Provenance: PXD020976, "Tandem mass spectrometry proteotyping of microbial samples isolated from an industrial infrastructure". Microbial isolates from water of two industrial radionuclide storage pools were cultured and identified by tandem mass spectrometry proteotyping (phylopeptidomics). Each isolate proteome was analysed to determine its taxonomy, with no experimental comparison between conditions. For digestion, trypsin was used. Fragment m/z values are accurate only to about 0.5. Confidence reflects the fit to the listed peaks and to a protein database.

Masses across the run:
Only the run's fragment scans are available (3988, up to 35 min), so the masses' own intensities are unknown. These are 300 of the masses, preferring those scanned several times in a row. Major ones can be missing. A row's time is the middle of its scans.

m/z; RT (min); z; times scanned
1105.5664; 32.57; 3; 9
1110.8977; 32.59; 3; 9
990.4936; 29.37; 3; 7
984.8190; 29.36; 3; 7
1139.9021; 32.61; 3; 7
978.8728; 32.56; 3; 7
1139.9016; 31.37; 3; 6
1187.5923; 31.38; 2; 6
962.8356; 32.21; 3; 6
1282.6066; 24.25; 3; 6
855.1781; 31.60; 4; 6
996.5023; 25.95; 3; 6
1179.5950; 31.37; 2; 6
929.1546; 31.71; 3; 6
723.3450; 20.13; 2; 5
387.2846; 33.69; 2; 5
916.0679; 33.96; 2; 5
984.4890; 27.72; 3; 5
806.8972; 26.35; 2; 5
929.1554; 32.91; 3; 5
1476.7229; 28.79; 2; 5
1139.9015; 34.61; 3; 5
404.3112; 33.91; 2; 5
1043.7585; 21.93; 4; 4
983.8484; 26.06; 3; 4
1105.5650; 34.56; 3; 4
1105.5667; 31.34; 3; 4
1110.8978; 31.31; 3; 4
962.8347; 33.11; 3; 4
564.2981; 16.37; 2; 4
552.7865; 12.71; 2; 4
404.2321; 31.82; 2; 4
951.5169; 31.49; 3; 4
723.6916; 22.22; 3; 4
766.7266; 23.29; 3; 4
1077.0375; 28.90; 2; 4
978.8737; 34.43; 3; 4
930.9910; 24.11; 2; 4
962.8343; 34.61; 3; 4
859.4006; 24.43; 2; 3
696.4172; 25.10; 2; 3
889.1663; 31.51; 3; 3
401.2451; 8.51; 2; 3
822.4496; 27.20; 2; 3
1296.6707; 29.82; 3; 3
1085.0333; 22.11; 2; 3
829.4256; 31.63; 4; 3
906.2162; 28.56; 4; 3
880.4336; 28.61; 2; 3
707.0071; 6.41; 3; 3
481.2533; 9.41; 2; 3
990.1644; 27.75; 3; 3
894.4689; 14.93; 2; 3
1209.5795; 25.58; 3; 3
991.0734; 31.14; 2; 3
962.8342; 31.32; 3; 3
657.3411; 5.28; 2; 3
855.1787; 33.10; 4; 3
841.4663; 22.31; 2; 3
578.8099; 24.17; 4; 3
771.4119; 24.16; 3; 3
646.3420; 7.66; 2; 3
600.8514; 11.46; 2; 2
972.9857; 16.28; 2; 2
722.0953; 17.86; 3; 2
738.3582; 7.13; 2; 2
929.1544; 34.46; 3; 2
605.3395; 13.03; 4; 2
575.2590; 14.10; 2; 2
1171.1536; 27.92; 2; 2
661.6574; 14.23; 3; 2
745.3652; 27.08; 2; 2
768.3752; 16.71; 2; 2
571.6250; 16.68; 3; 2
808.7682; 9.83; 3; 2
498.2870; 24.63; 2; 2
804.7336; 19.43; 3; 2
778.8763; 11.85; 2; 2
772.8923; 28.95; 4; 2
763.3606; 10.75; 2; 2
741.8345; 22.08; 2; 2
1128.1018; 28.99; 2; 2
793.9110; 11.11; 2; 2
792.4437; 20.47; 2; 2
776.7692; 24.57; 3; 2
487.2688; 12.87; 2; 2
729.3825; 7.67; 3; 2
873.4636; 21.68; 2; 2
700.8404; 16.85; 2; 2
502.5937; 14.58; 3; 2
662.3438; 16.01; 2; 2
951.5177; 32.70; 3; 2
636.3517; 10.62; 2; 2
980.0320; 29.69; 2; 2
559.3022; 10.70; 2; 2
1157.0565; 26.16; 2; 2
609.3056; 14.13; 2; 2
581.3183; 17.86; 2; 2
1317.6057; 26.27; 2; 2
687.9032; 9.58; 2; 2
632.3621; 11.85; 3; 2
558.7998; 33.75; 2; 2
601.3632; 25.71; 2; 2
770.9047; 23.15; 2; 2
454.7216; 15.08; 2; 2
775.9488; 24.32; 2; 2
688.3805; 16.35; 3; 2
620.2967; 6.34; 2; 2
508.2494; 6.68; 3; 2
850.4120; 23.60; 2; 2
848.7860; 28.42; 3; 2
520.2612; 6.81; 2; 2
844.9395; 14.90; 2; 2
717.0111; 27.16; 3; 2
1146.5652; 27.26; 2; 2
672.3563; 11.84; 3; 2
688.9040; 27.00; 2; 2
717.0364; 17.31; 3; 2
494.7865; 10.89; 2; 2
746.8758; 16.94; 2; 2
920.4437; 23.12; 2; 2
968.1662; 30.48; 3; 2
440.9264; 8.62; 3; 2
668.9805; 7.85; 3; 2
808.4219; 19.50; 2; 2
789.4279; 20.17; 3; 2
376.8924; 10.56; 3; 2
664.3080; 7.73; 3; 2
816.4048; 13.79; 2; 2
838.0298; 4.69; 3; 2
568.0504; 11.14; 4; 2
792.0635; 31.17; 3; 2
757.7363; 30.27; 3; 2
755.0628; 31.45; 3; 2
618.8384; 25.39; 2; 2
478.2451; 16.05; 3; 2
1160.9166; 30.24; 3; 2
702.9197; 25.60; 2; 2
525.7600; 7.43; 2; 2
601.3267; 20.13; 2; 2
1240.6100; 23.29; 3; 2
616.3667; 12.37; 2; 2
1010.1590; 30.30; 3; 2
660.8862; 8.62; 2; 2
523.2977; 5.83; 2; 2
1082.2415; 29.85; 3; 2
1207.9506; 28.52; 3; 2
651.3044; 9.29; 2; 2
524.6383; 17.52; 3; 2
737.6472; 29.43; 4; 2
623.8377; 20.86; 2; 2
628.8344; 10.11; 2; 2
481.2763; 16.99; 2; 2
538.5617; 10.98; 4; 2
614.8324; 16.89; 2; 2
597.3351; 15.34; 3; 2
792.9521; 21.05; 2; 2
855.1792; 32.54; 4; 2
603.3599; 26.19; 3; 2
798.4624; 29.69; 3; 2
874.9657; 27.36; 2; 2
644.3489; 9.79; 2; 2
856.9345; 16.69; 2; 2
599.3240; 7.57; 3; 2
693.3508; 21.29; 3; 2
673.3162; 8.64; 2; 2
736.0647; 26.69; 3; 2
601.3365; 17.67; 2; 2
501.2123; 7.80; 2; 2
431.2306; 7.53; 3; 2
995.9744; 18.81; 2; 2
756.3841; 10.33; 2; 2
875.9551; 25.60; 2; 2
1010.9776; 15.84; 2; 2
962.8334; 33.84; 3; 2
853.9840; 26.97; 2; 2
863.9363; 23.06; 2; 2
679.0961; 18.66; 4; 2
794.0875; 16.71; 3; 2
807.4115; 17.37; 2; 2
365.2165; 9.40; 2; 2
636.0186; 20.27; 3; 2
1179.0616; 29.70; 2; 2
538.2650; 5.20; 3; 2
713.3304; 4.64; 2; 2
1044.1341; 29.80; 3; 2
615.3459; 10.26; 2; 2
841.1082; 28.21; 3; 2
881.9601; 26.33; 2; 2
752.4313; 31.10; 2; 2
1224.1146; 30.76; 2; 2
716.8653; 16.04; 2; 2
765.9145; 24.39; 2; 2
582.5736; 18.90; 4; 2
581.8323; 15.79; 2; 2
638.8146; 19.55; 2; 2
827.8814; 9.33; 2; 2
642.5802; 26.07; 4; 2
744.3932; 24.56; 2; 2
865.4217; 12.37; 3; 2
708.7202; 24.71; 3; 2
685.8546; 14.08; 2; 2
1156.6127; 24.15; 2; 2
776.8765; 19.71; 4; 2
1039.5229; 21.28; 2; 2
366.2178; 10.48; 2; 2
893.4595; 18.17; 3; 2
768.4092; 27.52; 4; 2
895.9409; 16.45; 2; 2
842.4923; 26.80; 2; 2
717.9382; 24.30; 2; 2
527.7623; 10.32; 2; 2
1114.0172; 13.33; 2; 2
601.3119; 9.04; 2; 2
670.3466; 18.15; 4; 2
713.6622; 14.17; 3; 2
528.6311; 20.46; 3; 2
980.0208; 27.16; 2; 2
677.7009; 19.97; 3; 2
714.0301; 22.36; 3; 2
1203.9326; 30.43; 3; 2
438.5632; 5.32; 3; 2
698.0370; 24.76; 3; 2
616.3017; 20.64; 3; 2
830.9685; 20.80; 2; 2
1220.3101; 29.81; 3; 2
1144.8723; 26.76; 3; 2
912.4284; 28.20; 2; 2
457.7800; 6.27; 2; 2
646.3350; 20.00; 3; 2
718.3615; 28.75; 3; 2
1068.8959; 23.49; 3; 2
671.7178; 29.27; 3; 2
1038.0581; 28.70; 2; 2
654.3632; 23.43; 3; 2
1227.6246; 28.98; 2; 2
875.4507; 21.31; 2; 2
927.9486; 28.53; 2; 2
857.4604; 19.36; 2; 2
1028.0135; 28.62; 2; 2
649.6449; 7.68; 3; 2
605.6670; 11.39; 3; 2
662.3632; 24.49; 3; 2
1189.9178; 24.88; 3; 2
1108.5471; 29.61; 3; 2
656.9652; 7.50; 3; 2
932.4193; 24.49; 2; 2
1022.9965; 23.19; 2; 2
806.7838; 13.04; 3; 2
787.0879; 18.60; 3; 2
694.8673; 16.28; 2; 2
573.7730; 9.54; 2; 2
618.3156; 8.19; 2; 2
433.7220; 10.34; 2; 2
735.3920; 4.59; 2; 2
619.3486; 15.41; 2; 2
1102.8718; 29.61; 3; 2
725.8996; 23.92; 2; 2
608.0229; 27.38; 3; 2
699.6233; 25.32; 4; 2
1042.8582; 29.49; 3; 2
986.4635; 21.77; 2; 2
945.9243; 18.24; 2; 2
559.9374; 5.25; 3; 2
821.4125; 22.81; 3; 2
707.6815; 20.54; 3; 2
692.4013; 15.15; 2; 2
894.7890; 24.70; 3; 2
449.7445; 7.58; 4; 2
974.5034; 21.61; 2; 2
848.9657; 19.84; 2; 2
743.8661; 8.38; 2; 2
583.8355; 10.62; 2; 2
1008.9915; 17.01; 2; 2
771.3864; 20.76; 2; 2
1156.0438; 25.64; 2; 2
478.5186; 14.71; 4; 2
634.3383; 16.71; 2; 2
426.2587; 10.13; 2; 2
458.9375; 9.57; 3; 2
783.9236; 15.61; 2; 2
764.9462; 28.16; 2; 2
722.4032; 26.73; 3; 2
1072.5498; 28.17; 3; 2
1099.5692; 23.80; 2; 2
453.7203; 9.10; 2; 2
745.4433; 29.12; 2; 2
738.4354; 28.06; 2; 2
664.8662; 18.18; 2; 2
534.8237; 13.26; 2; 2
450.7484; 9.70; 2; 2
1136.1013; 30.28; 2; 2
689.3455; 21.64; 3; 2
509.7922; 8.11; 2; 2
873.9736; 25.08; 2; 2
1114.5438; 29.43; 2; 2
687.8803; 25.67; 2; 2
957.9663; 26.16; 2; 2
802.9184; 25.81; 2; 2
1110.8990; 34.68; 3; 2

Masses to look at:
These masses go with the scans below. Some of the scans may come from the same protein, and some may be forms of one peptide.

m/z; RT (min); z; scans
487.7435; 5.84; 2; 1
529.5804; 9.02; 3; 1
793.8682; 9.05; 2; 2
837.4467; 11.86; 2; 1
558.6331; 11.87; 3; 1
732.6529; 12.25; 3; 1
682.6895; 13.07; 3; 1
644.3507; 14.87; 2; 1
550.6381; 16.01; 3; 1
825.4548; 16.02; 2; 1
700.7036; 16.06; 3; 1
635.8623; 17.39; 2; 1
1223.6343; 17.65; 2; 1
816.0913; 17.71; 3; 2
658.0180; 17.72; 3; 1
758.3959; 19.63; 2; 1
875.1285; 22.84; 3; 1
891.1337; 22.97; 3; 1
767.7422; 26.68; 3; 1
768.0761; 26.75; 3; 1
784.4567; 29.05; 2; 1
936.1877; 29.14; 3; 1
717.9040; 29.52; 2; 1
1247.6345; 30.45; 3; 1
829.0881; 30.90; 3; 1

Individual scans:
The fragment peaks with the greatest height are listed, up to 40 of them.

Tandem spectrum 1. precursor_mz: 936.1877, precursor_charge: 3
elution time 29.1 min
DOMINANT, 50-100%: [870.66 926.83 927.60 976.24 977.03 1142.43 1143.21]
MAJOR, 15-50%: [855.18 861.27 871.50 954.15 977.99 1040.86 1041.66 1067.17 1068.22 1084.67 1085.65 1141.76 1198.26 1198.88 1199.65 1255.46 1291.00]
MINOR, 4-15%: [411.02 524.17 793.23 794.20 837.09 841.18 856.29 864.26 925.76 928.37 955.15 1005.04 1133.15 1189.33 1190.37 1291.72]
ID: LIALLDSEVIPVSAFGLQSGNVTLGHR (0.90)
Protein: Glycine--tRNA ligase beta subunit (glyS, B2UFN5, Ralstonia pickettii)
Assigned peaks:
411.02,b4
524.17,b5
837.09,b8-H2O or y24³⁺
855.18,b8
856.29,b8 isotope
870.66,y17²⁺
926.83,y18²⁺
954.15,b9
955.15,b9 isotope
976.24,y19²⁺
1040.86,y20²⁺
1067.17,b10
1084.67,y21²⁺
1142.43,y22²⁺
1189.33,y23-H2O²⁺
1198.88,y23²⁺
1255.46,y24²⁺
1291.00,y25²⁺

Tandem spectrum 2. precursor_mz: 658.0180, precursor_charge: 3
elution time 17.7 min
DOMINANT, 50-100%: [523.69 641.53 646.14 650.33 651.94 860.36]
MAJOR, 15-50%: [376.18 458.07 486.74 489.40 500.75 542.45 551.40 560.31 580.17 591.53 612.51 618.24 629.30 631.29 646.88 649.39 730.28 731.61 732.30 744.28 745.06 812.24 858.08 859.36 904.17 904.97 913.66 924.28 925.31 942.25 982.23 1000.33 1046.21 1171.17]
ID: EAFHSSILDIEVAGKVEK (0.90)
Protein: Large ribosomal subunit protein bL25 (rplY, B2UER5, Ralstonia pickettii)
Assigned peaks:
486.74,y9²⁺
500.75,b9²⁺
542.45,y15³⁺
560.31,y5
631.29,y6
651.94,p-H2O³⁺
730.28,y7
744.28,y14²⁺ or a7
859.36,y8
913.66,b17²⁺
1000.33,b9

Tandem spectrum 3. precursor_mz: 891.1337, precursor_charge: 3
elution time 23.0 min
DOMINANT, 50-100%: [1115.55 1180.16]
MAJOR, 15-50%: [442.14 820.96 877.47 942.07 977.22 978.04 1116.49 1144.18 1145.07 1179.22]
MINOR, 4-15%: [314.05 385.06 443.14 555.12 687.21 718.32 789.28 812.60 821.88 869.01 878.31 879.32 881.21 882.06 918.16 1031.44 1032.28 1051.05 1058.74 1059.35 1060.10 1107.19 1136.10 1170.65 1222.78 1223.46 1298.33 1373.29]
ID: VIAQGLPHEVQSNPAVIEAYLGASAH (0.90)
Protein: ABC transporter ATP-binding protein (lptB_3, A0A1C0XE95, Ralstonia pickettii)
Assigned peaks:
314.05,y3
385.06,y4
442.14,y5
443.14,y5 isotope
555.12,y6
687.21,b13²⁺
718.32,y7
789.28,y8
820.96,b16²⁺
877.47,b17²⁺
918.16,y9
942.07,b18²⁺
977.22,b19²⁺
1031.44,y10
1032.28,y10 isotope
1059.35,b20²⁺
1115.55,b21²⁺
1144.18,b22²⁺
1170.65,b23-H2O²⁺
1179.22,b23²⁺
1223.46,b24²⁺

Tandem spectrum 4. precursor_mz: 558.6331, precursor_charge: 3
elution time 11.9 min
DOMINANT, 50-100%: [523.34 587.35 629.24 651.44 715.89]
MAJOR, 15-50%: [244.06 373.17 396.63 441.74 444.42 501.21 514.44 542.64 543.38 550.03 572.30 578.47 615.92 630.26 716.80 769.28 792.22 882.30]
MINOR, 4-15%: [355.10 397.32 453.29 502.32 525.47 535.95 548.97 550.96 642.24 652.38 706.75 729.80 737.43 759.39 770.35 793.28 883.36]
ID: NSGKTPAIIYGAGAEPK (0.99)
Protein: Large ribosomal subunit protein bL25 (rplY, B2UER5, Ralstonia pickettii)
Assigned peaks:
244.06,y2
355.10,y3-H2O
373.17,y3
396.63,y8²⁺
441.74,b9²⁺
444.42,y4 or y9-H2O²⁺
453.29,y9²⁺
501.21,y5
502.32,y5 isotope
523.34,b10²⁺
572.30,y6
578.47,b12-H2O²⁺
587.35,b12²⁺
615.92,b13²⁺
629.24,y7
630.26,y7 isotope
642.24,b14-H2O²⁺
651.44,b14²⁺
706.75,b15-H2O²⁺
715.89,b15²⁺
769.28,b8
770.35,b8 isotope
792.22,y8
793.28,y8 isotope
882.30,b9
883.36,b9 isotope

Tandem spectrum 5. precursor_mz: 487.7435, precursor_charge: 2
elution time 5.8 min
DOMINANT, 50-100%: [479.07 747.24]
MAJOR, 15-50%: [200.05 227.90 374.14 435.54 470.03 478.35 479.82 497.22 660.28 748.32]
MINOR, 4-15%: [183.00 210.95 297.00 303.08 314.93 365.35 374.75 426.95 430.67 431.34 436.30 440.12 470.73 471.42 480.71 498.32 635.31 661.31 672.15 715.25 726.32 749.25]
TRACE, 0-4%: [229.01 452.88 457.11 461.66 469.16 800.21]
ID: NLSYGHQR (0.99)
Protein: ABC transporter ATP-binding protein (lptB_3, A0A1C0XE95, Ralstonia pickettii)
Assigned peaks:
200.05,a2
210.95,b2-NH3
227.90,b2
297.00,b3-H2O
303.08,y2
314.93,b3
374.14,y6²⁺
430.67,y7²⁺
440.12,y3
479.07,p-H2O²⁺
497.22,y4
498.32,y4 isotope
660.28,y5
661.31,y5 isotope
672.15,b6
747.24,y6
748.32,y6 isotope
800.21,b7

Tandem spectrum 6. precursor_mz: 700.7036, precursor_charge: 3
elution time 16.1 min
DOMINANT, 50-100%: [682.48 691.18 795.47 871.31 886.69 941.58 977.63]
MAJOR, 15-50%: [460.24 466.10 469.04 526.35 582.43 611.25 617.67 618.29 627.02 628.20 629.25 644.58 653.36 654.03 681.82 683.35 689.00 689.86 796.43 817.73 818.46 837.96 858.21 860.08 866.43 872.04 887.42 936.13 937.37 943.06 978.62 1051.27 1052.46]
ID: TNIHGAENVINAAIANNVHK (0.99)
Protein: UDP-N-acetylglucosamine 4,6-dehydratase (Inverting) (pseB, A0A2P4RI75, Ralstonia pickettii)
Assigned peaks:
466.10,b4
526.35,y10²⁺
582.43,b11²⁺
611.25,y5
617.67,b12²⁺
629.25,y18³⁺
653.36,b13²⁺
682.48,y6
795.47,y7
796.43,y7 isotope
817.73,y16²⁺
866.43,y8
886.69,y17²⁺
943.06,y18²⁺
977.63,b19²⁺

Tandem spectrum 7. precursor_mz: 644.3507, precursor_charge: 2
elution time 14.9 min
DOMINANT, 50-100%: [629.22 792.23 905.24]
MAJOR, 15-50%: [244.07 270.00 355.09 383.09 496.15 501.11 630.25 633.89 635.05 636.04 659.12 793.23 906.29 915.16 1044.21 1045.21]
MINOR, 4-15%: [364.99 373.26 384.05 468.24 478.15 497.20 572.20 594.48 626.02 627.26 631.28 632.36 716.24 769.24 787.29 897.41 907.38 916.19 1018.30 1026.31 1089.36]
Compared with scan 4, the neutral mass is about 386.19 Da lighter. Recurring here: scan 4's y2, y5, y6, y7 and y8. Shifted by that mass: that scan's b8 to 383.09 (b4 here), b9 to 496.15 (b5 here).
ID: TPAIIYGAGAEPK (0.99)
Protein: Large ribosomal subunit protein bL25 (rplY, B2UER5, Ralstonia pickettii)
Assigned peaks:
244.07,y2
270.00,b3
355.09,a4 or y3-H2O
364.99,b4-H2O
383.09,b4
384.05,b4 isotope
468.24,a5
478.15,b5-H2O
496.15,b5
497.20,b5 isotope
501.11,y5
572.20,y6
629.22,y7
630.25,y7 isotope
635.05,p-H2O²⁺
659.12,b6
716.24,b7
769.24,b8-H2O
787.29,b8
792.23,y8
793.23,y8 isotope
897.41,b10-H2O
905.24,y9
906.29,y9 isotope
1018.30,y10
1026.31,b11-H2O
1089.36,y11

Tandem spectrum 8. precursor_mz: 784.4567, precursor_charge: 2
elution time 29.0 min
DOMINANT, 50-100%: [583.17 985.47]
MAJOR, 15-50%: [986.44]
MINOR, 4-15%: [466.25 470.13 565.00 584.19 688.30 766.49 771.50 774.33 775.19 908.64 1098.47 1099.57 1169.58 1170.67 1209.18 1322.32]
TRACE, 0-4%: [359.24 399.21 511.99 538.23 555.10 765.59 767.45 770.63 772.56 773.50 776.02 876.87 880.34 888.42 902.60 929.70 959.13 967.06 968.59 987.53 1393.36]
ID: ADVIALPSLDTLIAR (0.99)
Protein: Indolepyruvate ferredoxin oxidoreductase (C0Q88_00385, A0A2N4TU62, Ralstonia pickettii)
Assigned peaks:
399.21,b4
470.13,b5
583.17,b6
584.19,b6 isotope
688.30,y6
880.34,b9
888.42,y8
985.47,y9
986.44,y9 isotope
1098.47,y10
1099.57,y10 isotope
1169.58,y11
1170.67,y11 isotope

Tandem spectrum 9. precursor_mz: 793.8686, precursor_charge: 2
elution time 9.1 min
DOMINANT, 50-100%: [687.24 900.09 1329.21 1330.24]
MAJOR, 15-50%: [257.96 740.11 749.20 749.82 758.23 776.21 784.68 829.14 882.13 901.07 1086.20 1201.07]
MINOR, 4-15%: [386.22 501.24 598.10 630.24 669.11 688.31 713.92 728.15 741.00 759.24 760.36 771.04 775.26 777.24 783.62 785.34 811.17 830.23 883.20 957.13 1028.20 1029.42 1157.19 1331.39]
ID: SAAAEEGAAAAGEDKPAA (0.99)
Protein: Large ribosomal subunit protein bL25 (rplY, B2UER5, Ralstonia pickettii)
Assigned peaks:
257.96,y3
386.22,y4
501.24,y5
598.10,b7-H2O
630.24,y6
669.11,b8-H2O or y7-H2O
687.24,y7 or b8
740.11,b9-H2O or y8-H2O
749.20,b17²⁺
758.23,y8
759.24,y8 isotope
784.68,p-H2O²⁺
811.17,b10-H2O or y9-H2O
829.14,y9
830.23,y9 isotope
882.13,b11-H2O or y10-H2O
900.09,y10 or b11
957.13,b12
1028.20,y12
1086.20,b13
1157.19,y13
1201.07,b14
1329.21,b15
1330.24,b15 isotope

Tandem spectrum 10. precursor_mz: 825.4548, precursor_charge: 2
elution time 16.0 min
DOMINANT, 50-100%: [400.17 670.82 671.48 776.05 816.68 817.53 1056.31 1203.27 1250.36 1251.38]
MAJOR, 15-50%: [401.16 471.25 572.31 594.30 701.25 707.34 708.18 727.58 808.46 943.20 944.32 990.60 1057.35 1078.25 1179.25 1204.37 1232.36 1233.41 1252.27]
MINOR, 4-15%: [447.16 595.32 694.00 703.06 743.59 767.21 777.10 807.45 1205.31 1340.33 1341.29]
ID: VPLHFLNQETAPGVK (0.99)
Protein: Large ribosomal subunit protein bL25 (rplY, B2UER5, Ralstonia pickettii)
Assigned peaks:
400.17,y4
401.16,y4 isotope
447.16,b4
471.25,y5
572.31,y6
594.30,b5
595.32,b5 isotope
670.82,y12²⁺
701.25,y7
707.34,b6
727.58,y13²⁺
776.05,y14²⁺
816.68,p-H2O²⁺
943.20,y9
944.32,y9 isotope
1056.31,y10
1057.35,y10 isotope
1078.25,b9
1179.25,b10
1203.27,y11
1204.37,y11 isotope
1232.36,b11-H2O
1233.41,b11-NH3
1250.36,b11
1251.38,b11 isotope
1340.33,y12
1341.29,y12 isotope

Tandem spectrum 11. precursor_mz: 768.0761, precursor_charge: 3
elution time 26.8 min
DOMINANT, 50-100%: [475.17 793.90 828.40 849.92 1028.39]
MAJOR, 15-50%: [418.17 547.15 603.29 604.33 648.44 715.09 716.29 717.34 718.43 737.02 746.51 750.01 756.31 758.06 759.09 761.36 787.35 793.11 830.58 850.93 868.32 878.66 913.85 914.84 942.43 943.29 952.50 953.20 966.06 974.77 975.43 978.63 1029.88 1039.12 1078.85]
ID: FLIVSNIATDTPEAIIQGNER selected as M+1 (0.90)
Protein: Glycine--tRNA ligase beta subunit (glyS, B2UFN5, Ralstonia pickettii)
Assigned peaks:
418.17,y3
475.17,y4
603.29,y5
604.33,y5 isotope
716.29,y6
717.34,y6 isotope
737.02,b14²⁺
758.06,y14²⁺
787.35,b7
793.90,b15²⁺
849.92,b16²⁺
913.85,b17²⁺
942.43,b18²⁺ or b9-NH3

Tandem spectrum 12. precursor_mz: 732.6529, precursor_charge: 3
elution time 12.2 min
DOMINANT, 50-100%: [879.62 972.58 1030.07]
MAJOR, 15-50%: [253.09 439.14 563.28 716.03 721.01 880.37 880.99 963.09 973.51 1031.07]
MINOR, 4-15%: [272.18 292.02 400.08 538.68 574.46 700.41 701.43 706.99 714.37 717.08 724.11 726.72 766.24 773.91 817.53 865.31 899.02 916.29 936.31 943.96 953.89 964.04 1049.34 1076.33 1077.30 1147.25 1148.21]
ID: HDGEPDDVALAC[+57.0215]SEHYQPR (0.99)
Protein: Glycine--tRNA ligase beta subunit (glyS, B2UFN5, Ralstonia pickettii)
Assigned peaks:
253.09,b2
272.18,y2
292.02,b3-H2O
400.08,y3
439.14,b4
538.68,y8²⁺
563.28,y4
574.46,y9²⁺
700.41,y5
706.99,y12-H2O²⁺
716.03,y12²⁺
726.72,p-H2O³⁺
766.24,b7
817.53,b15²⁺
865.31,b8
879.62,y15²⁺
899.02,b16²⁺
916.29,y7
936.31,b9
943.96,y16²⁺
953.89,b17-H2O²⁺
963.09,b17²⁺
972.58,y17²⁺
1030.07,y18²⁺
1049.34,b10
1076.33,y8
1077.30,y8 isotope

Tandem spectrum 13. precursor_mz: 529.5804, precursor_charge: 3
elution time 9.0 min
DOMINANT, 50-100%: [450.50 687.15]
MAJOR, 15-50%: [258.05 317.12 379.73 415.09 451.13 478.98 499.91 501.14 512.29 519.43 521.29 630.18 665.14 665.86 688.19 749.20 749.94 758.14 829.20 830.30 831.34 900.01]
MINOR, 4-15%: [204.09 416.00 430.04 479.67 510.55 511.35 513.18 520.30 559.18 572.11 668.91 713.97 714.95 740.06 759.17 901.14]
Same neutral mass as scan 9, in a different charge state and at about the same time. Recurring here: that scan's b17²⁺, y3, y5 and y6.
ID: SAAAEEGAAAAGEDKPAA (0.99)
Protein: Large ribosomal subunit protein bL25 (rplY, B2UER5, Ralstonia pickettii)
Assigned peaks:
258.05,y3
379.73,b9²⁺ or y8²⁺
415.09,y9²⁺ or b10²⁺
430.04,b5
450.50,b11²⁺ or y10²⁺
478.98,b12²⁺
501.14,y5
559.18,b6
630.18,y6
665.14,b15²⁺
687.15,y7 or b8
749.20,b17²⁺
749.94,y17²⁺
758.14,b9 or y8
829.20,y9 or b10

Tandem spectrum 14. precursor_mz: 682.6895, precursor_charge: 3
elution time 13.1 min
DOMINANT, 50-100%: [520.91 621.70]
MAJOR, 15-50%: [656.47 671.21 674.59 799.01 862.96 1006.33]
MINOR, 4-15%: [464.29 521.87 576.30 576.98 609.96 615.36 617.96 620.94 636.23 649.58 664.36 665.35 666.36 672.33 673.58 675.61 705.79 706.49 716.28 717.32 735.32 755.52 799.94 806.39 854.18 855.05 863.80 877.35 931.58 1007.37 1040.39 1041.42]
ID: ALHQSVVAAEPQVHDAFAR (0.99)
Protein: a variant or close relative of Glycine--tRNA ligase beta subunit (glyS, B2UFN5, Ralstonia pickettii)
Assigned peaks:
464.29,y4
520.91,y9²⁺
620.94,y11²⁺
621.70,y17³⁺
636.23,b6
656.47,y12²⁺
705.79,y13²⁺
716.28,y6
735.32,b7
755.52,y14²⁺
799.01,y15²⁺
806.39,b8
862.96,y16²⁺
877.35,b9
931.58,y17²⁺
1006.33,b10
1007.37,b10 isotope
1040.39,y9
1041.42,y9 isotope

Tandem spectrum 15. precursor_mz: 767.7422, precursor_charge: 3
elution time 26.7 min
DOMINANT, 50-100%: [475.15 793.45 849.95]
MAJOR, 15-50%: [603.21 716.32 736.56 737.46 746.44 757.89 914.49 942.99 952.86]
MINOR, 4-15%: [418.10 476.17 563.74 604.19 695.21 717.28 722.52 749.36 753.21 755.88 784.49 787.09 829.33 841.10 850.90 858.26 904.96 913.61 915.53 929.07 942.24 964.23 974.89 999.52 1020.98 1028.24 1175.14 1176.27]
ID: FLIVSNIATDTPEAIIQGNER (0.99)
Protein: Glycine--tRNA ligase beta subunit (glyS, B2UFN5, Ralstonia pickettii)
Assigned peaks:
418.10,y3
475.15,y4
476.17,y4 isotope
563.74,y10²⁺
603.21,y5
604.19,y5 isotope
716.32,y6
717.28,y6 isotope
722.52,y13²⁺
757.89,y14²⁺
784.49,b15-H2O²⁺
793.45,b15²⁺
829.33,y7
841.10,b16-H2O²⁺
849.95,b16²⁺
904.96,b17-H2O²⁺
942.99,b18²⁺
964.23,y18²⁺
999.52,b19²⁺
1020.98,y19²⁺

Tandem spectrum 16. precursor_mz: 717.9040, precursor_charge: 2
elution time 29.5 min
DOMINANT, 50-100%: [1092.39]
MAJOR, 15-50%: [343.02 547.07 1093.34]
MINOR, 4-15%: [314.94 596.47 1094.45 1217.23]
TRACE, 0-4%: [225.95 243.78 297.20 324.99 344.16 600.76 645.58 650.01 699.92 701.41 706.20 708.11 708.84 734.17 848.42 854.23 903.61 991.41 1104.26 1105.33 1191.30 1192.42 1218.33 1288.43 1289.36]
ID: GSVVPFFEQLLAK (0.99)
Protein: UDP-N-acetylglucosamine 4,6-dehydratase (Inverting) (pseB, A0A2P4RI75, Ralstonia pickettii)
Assigned peaks:
225.95,b3-H2O
243.78,b3
314.94,a4
343.02,b4
547.07,y9²⁺
596.47,y10²⁺
708.84,p-H2O²⁺
734.17,b7
1092.39,y9
1093.34,y9 isotope
1191.30,y10
1192.42,y10 isotope
1217.23,b11
1218.33,b11 isotope
1288.43,b12
1289.36,b12 isotope

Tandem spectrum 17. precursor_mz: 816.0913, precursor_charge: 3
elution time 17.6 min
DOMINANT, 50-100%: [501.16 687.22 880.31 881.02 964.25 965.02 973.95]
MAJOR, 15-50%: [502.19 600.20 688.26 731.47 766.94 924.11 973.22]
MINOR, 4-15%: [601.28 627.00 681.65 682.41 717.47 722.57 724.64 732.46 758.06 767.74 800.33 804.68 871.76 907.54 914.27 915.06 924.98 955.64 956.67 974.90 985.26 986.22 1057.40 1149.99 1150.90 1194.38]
ID: GVTILTHGGDENPAVANISVPAGEK (0.90)
Protein: Large ribosomal subunit protein bL25 (rplY, B2UER5, Ralstonia pickettii)
Assigned peaks:
501.16,y5
502.19,y5 isotope
600.20,y6
601.28,y6 isotope
627.00,y13²⁺
681.65,b14²⁺
687.22,y7
688.26,y7 isotope
731.47,b15²⁺
766.94,b16²⁺
800.33,y8
871.76,b18-H2O²⁺ or b18-NH3²⁺
880.31,b18²⁺
914.27,y9
915.06,b19-H2O²⁺
924.11,b19²⁺
973.95,b20²⁺
985.26,y10
986.22,y10 isotope
1057.40,b22²⁺
1150.90,b24²⁺
1194.38,b12

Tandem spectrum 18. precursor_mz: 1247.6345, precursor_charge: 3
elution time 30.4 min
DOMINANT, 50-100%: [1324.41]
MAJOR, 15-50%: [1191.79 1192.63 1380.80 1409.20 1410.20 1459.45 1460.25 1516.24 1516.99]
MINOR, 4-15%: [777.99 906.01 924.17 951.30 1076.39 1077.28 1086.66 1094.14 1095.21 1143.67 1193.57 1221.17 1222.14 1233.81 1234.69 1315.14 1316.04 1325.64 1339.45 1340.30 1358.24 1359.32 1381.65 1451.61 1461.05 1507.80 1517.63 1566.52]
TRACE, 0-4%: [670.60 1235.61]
ID: TTFFNVITGLYTPDAGEFVLGGTPYQPTAVHEVAK (0.90)
Protein: ABC transporter ATP-binding protein (lptB_3, A0A1C0XE95, Ralstonia pickettii)
Assigned peaks:
670.60,y12²⁺
777.99,y15²⁺
1094.14,b20²⁺
1143.67,y22²⁺
1233.81,y24-H2O²⁺
1315.14,y25-H2O²⁺
1324.41,y25²⁺
1380.80,y26²⁺
1409.20,y27²⁺
1459.45,y28²⁺
1516.24,y29²⁺

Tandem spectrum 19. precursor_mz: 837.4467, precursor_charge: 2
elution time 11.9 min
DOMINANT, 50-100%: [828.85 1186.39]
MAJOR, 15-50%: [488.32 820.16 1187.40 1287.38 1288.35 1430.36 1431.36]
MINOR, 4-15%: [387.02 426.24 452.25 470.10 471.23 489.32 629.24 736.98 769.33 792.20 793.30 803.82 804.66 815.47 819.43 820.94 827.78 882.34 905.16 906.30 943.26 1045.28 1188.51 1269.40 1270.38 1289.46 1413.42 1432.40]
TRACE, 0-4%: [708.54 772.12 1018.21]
Same neutral mass as scan 4, at another charge and at about the same time. Recurring here: scan 4's b8, b9, y7 and y8.
ID: NSGKTPAIIYGAGAEPK (0.99)
Protein: Large ribosomal subunit protein bL25 (rplY, B2UER5, Ralstonia pickettii)
Assigned peaks:
387.02,b4
426.24,y4-H2O
470.10,b5-H2O
471.23,b5-NH3
488.32,b5
489.32,b5 isotope
629.24,y7
708.54,y14²⁺
736.98,y15²⁺
769.33,b8
792.20,y8
793.30,y8 isotope
882.34,b9
905.16,y9
906.30,y9 isotope
1018.21,y10
1045.28,b10
1186.39,y12
1187.40,y12 isotope
1269.40,y13-H2O
1270.38,y13-H2O isotope
1287.38,y13
1288.35,y13 isotope
1413.42,b15-NH3
1430.36,b15
1431.36,b15 isotope

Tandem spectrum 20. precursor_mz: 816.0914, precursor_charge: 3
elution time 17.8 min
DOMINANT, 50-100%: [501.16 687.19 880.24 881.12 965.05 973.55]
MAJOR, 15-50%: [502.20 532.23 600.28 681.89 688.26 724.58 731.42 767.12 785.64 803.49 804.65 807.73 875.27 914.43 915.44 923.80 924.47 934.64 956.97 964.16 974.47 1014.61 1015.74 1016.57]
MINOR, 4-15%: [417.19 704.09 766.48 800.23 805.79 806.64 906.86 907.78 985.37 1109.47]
Same precursor as scan 17 and at about the same time. Shared peaks include scan 17's b19²⁺, b20²⁺, y5, y6, y7, y8, y9 and y10.
ID: GVTILTHGGDENPAVANISVPAGEK (0.90)
Protein: Large ribosomal subunit protein bL25 (rplY, B2UER5, Ralstonia pickettii)
Assigned peaks:
501.16,y5
502.20,y5 isotope
600.28,y6
681.89,b14²⁺
687.19,y7
688.26,y7 isotope
731.42,b15²⁺
767.12,b16²⁺
800.23,y8
880.24,b18²⁺
914.43,y9
923.80,b19²⁺
973.55,b20²⁺
985.37,y10

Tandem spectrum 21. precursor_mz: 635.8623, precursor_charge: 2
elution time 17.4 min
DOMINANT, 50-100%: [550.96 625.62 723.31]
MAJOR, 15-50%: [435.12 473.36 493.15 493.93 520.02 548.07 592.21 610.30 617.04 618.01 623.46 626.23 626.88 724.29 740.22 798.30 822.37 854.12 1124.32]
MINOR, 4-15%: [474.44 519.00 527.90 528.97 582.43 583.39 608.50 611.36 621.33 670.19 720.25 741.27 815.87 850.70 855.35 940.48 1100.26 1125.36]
ID: GIDYVIHAAALK (0.99)
Protein: UDP-N-acetylglucosamine 4,6-dehydratase (Inverting) (pseB, A0A2P4RI75, Ralstonia pickettii)
Assigned peaks:
473.36,y5
493.15,y9²⁺
520.02,a5
548.07,b5
550.96,y10²⁺
610.30,y6
611.36,y6 isotope
626.88,p-H2O²⁺
723.31,y7
724.29,y7 isotope
798.30,b7
822.37,y8
940.48,b9
1100.26,y10
1124.32,b11
1125.36,b11 isotope

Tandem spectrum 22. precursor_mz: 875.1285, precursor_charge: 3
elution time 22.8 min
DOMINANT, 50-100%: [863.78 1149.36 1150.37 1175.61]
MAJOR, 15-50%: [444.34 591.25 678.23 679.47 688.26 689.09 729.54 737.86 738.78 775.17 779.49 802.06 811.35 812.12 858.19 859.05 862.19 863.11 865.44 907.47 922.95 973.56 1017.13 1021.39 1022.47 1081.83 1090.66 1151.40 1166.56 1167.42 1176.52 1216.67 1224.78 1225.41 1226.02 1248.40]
ID: LASDKLFVAANNMVGANQTSFAVVR (0.99)
Protein: UDP-N-acetylglucosamine 4,6-dehydratase (Inverting) (pseB, A0A2P4RI75, Ralstonia pickettii)
Assigned peaks:
444.34,y4
591.25,y5
678.23,y6
688.26,b13²⁺
737.86,b14²⁺
775.17,b7
779.49,y7
802.06,b16²⁺
859.05,b17²⁺
907.47,y8
922.95,b18²⁺
973.56,b19²⁺
1017.13,b20²⁺
1021.39,y9
1022.47,y9 isotope
1090.66,b21²⁺
1149.36,y11
1150.37,y11 isotope
1166.56,b23-H2O²⁺
1175.61,b23²⁺
1224.78,b24²⁺
1248.40,y12

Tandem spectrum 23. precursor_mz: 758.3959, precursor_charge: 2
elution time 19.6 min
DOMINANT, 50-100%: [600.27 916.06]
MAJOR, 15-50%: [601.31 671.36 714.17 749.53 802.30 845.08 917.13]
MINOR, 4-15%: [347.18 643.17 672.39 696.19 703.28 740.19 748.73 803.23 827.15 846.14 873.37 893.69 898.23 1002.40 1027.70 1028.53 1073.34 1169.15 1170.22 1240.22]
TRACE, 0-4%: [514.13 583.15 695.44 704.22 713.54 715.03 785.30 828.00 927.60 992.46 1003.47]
ID: ITDLAEAMAPGVATR (0.99)
Protein: UDP-N-acetylglucosamine 4,6-dehydratase (Inverting) (pseB, A0A2P4RI75, Ralstonia pickettii)
Assigned peaks:
347.18,y3
514.13,b5
583.15,y6-NH3
600.27,y6
601.31,y6 isotope
643.17,b6
671.36,y7
672.39,y7 isotope
696.19,b7-H2O
714.17,b7
715.03,b7 isotope
749.53,p-H2O²⁺
785.30,y8-NH3
802.30,y8
803.23,y8 isotope
827.15,b8-H2O
828.00,b8-H2O isotope
845.08,b8
846.14,b8 isotope
873.37,y9
898.23,b9-H2O
916.06,b9
917.13,b9 isotope
1002.40,y10
1003.47,y10 isotope
1073.34,y11

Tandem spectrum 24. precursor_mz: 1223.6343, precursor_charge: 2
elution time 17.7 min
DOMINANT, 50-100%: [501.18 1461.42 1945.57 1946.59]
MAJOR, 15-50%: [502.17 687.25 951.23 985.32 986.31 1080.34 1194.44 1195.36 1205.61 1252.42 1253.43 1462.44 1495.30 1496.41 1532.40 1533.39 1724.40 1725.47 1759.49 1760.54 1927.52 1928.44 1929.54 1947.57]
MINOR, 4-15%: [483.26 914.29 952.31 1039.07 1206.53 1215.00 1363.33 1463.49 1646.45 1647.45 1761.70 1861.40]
The same neutral mass as scan 20, at another charge and at about the same time. Shared peaks include that scan's y5, y7, y9 and y10.
ID: GVTILTHGGDENPAVANISVPAGEK (0.90)
Protein: Large ribosomal subunit protein bL25 (rplY, B2UER5, Ralstonia pickettii)
Assigned peaks:
501.18,y5
502.17,y5 isotope
687.25,y7
914.29,y9
951.23,b10
952.31,b10 isotope
985.32,y10
986.31,y10 isotope
1080.34,b11
1194.44,b12
1195.36,b12 isotope
1252.42,y13
1253.43,y13 isotope
1461.42,b15
1462.44,b15 isotope
1495.30,y15
1496.41,y15 isotope
1532.40,b16
1533.39,b16 isotope
1646.45,b17
1647.45,b17 isotope
1724.40,y18
1725.47,y18 isotope
1759.49,b18
1760.54,b18 isotope
1945.57,b20
1946.59,b20 isotope

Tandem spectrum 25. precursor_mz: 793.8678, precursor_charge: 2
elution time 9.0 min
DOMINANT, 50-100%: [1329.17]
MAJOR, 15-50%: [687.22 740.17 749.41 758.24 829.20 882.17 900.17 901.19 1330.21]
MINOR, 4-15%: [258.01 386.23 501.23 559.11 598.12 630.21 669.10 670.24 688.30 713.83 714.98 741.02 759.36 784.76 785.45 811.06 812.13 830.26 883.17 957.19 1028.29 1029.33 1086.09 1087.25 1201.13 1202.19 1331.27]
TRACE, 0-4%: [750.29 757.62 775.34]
Same precursor as scan 9 and at about the same time. Shared peaks include scan 9's b15, b17²⁺, y3, y4, y5, y6, y9 and y12.
ID: SAAAEEGAAAAGEDKPAA (0.99)
Protein: Large ribosomal subunit protein bL25 (rplY, B2UER5, Ralstonia pickettii)
Assigned peaks:
258.01,y3
386.23,y4
501.23,y5
559.11,b6
598.12,b7-H2O
630.21,y6
669.10,b8-H2O or y7-H2O
687.22,y7 or b8
713.83,b16²⁺
740.17,b9-H2O or y8-H2O
749.41,b17²⁺
758.24,y8 or b9
784.76,p-H2O²⁺
811.06,b10-H2O or y9-H2O
829.20,y9
830.26,y9 isotope
882.17,b11-H2O or y10-H2O
900.17,y10
901.19,y10 isotope
957.19,b12
1028.29,y12
1029.33,y12 isotope
1086.09,b13
1087.25,b13 isotope
1201.13,b14
1202.19,b14 isotope
1329.17,b15
1330.21,b15 isotope

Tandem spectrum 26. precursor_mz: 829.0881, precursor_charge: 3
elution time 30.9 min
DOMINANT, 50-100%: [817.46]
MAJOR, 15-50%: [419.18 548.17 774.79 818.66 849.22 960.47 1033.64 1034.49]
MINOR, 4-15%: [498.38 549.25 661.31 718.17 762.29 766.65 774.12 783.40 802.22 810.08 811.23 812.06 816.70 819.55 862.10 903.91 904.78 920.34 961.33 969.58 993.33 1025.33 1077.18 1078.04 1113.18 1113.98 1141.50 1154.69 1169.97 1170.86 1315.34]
ID: FLSAGEIVIQDAASYASTLESQGK (0.90)
Protein: Glycine--tRNA ligase beta subunit (glyS, B2UFN5, Ralstonia pickettii)
Assigned peaks:
419.18,y4 or b4
548.17,y5
549.25,y5 isotope
661.31,y6
718.17,b7
762.29,y7
774.79,b15-H2O²⁺ or b15-NH3²⁺
783.40,b15²⁺
810.08,b16-H2O²⁺
817.46,b8
818.66,b8 isotope
849.22,y8
903.91,b18-H2O²⁺
920.34,y9
960.47,b19-H2O²⁺
969.58,b19²⁺
1034.49,y20²⁺ or b20²⁺
1113.18,y22²⁺
1141.50,b22²⁺

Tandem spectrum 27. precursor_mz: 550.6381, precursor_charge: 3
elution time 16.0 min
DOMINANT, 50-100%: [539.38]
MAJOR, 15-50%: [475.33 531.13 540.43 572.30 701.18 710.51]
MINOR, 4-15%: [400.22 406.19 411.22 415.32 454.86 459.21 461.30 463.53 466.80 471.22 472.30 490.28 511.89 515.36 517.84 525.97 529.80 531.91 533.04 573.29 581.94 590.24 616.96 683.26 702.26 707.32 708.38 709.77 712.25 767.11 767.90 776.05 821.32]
The same neutral mass as scan 10, at another charge and at about the same time. The peaks in common include that scan's b6, y4, y5, y6, y7 and y14²⁺.
ID: VPLHFLNQETAPGVK (0.99)
Protein: Large ribosomal subunit protein bL25 (rplY, B2UER5, Ralstonia pickettii)
Assigned peaks:
400.22,y4
411.22,b7²⁺
415.32,y8²⁺
471.22,y5
472.30,y9²⁺
475.33,b8²⁺
517.84,y14³⁺
539.38,b9²⁺
572.30,y6
573.29,y6 isotope
590.24,b10²⁺
683.26,y7-H2O
701.18,y7
702.26,y7 isotope
707.32,b6
776.05,y14²⁺
821.32,b7

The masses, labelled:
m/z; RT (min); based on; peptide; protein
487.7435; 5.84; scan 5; NLSYGHQR; ABC transporter ATP-binding protein (A0A1C0XE95)
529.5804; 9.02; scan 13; SAAAEEGAAAAGEDKPAA; rplY
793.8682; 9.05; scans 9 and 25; SAAAEEGAAAAGEDKPAA; rplY
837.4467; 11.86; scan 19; NSGKTPAIIYGAGAEPK; rplY
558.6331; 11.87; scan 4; NSGKTPAIIYGAGAEPK; rplY
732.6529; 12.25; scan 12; HDGEPDDVALAC[+57.0215]SEHYQPR; glyS
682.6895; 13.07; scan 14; ALHQSVVAAEPQVHDAFAR; a variant or close relative of glyS
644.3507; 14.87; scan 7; TPAIIYGAGAEPK; rplY
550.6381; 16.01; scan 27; VPLHFLNQETAPGVK; rplY
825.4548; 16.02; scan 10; VPLHFLNQETAPGVK; rplY
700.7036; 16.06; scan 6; TNIHGAENVINAAIANNVHK; pseB
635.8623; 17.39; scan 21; GIDYVIHAAALK; pseB
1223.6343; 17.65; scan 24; GVTILTHGGDENPAVANISVPAGEK; rplY
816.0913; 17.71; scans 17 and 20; GVTILTHGGDENPAVANISVPAGEK; rplY
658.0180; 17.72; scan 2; EAFHSSILDIEVAGKVEK; rplY
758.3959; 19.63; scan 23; ITDLAEAMAPGVATR; pseB
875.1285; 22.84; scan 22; LASDKLFVAANNMVGANQTSFAVVR; pseB
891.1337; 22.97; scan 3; VIAQGLPHEVQSNPAVIEAYLGASAH; ABC transporter ATP-binding protein (A0A1C0XE95)
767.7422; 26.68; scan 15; FLIVSNIATDTPEAIIQGNER; glyS
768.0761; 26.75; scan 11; FLIVSNIATDTPEAIIQGNER selected as M+1; glyS
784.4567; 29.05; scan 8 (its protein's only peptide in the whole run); ADVIALPSLDTLIAR; Indolepyruvate ferredoxin oxidoreductase (A0A2N4TU62) (rests on one peptide)
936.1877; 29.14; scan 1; LIALLDSEVIPVSAFGLQSGNVTLGHR; glyS
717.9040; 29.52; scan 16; GSVVPFFEQLLAK; pseB
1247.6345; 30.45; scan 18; TTFFNVITGLYTPDAGEFVLGGTPYQPTAVHEVAK; ABC transporter ATP-binding protein (A0A1C0XE95)
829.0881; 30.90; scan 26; FLSAGEIVIQDAASYASTLESQGK; glyS

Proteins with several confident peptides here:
- Scans 1, 11, 12, 14, 15 and 26: 5 peptides of Glycine--tRNA ligase beta subunit (glyS, B2UFN5, Ralstonia pickettii) or of its close relatives.
- Scans 2, 4, 7, 9, 10, 13, 17, 19, 20, 24, 25 and 27: 6 peptides of Large ribosomal subunit protein bL25 (rplY, B2UER5, Ralstonia pickettii). These scans cover residues 21-37, 53-70, 103-117 and 166-208 of its 208 residues.
- Scans 3, 5 and 18: 3 peptides of ABC transporter ATP-binding protein (lptB_3, A0A1C0XE95, Ralstonia pickettii). These scans cover residues 47-81, 155-162 and 233-258 of its 258 residues.
- Scans 6, 16, 21, 22 and 23: 5 peptides of UDP-N-acetylglucosamine 4,6-dehydratase (Inverting) (pseB, A0A2P4RI75, Ralstonia pickettii). These scans cover residues 74-85, 100-119, 140-164, 173-185 and 233-247 of its 333 residues.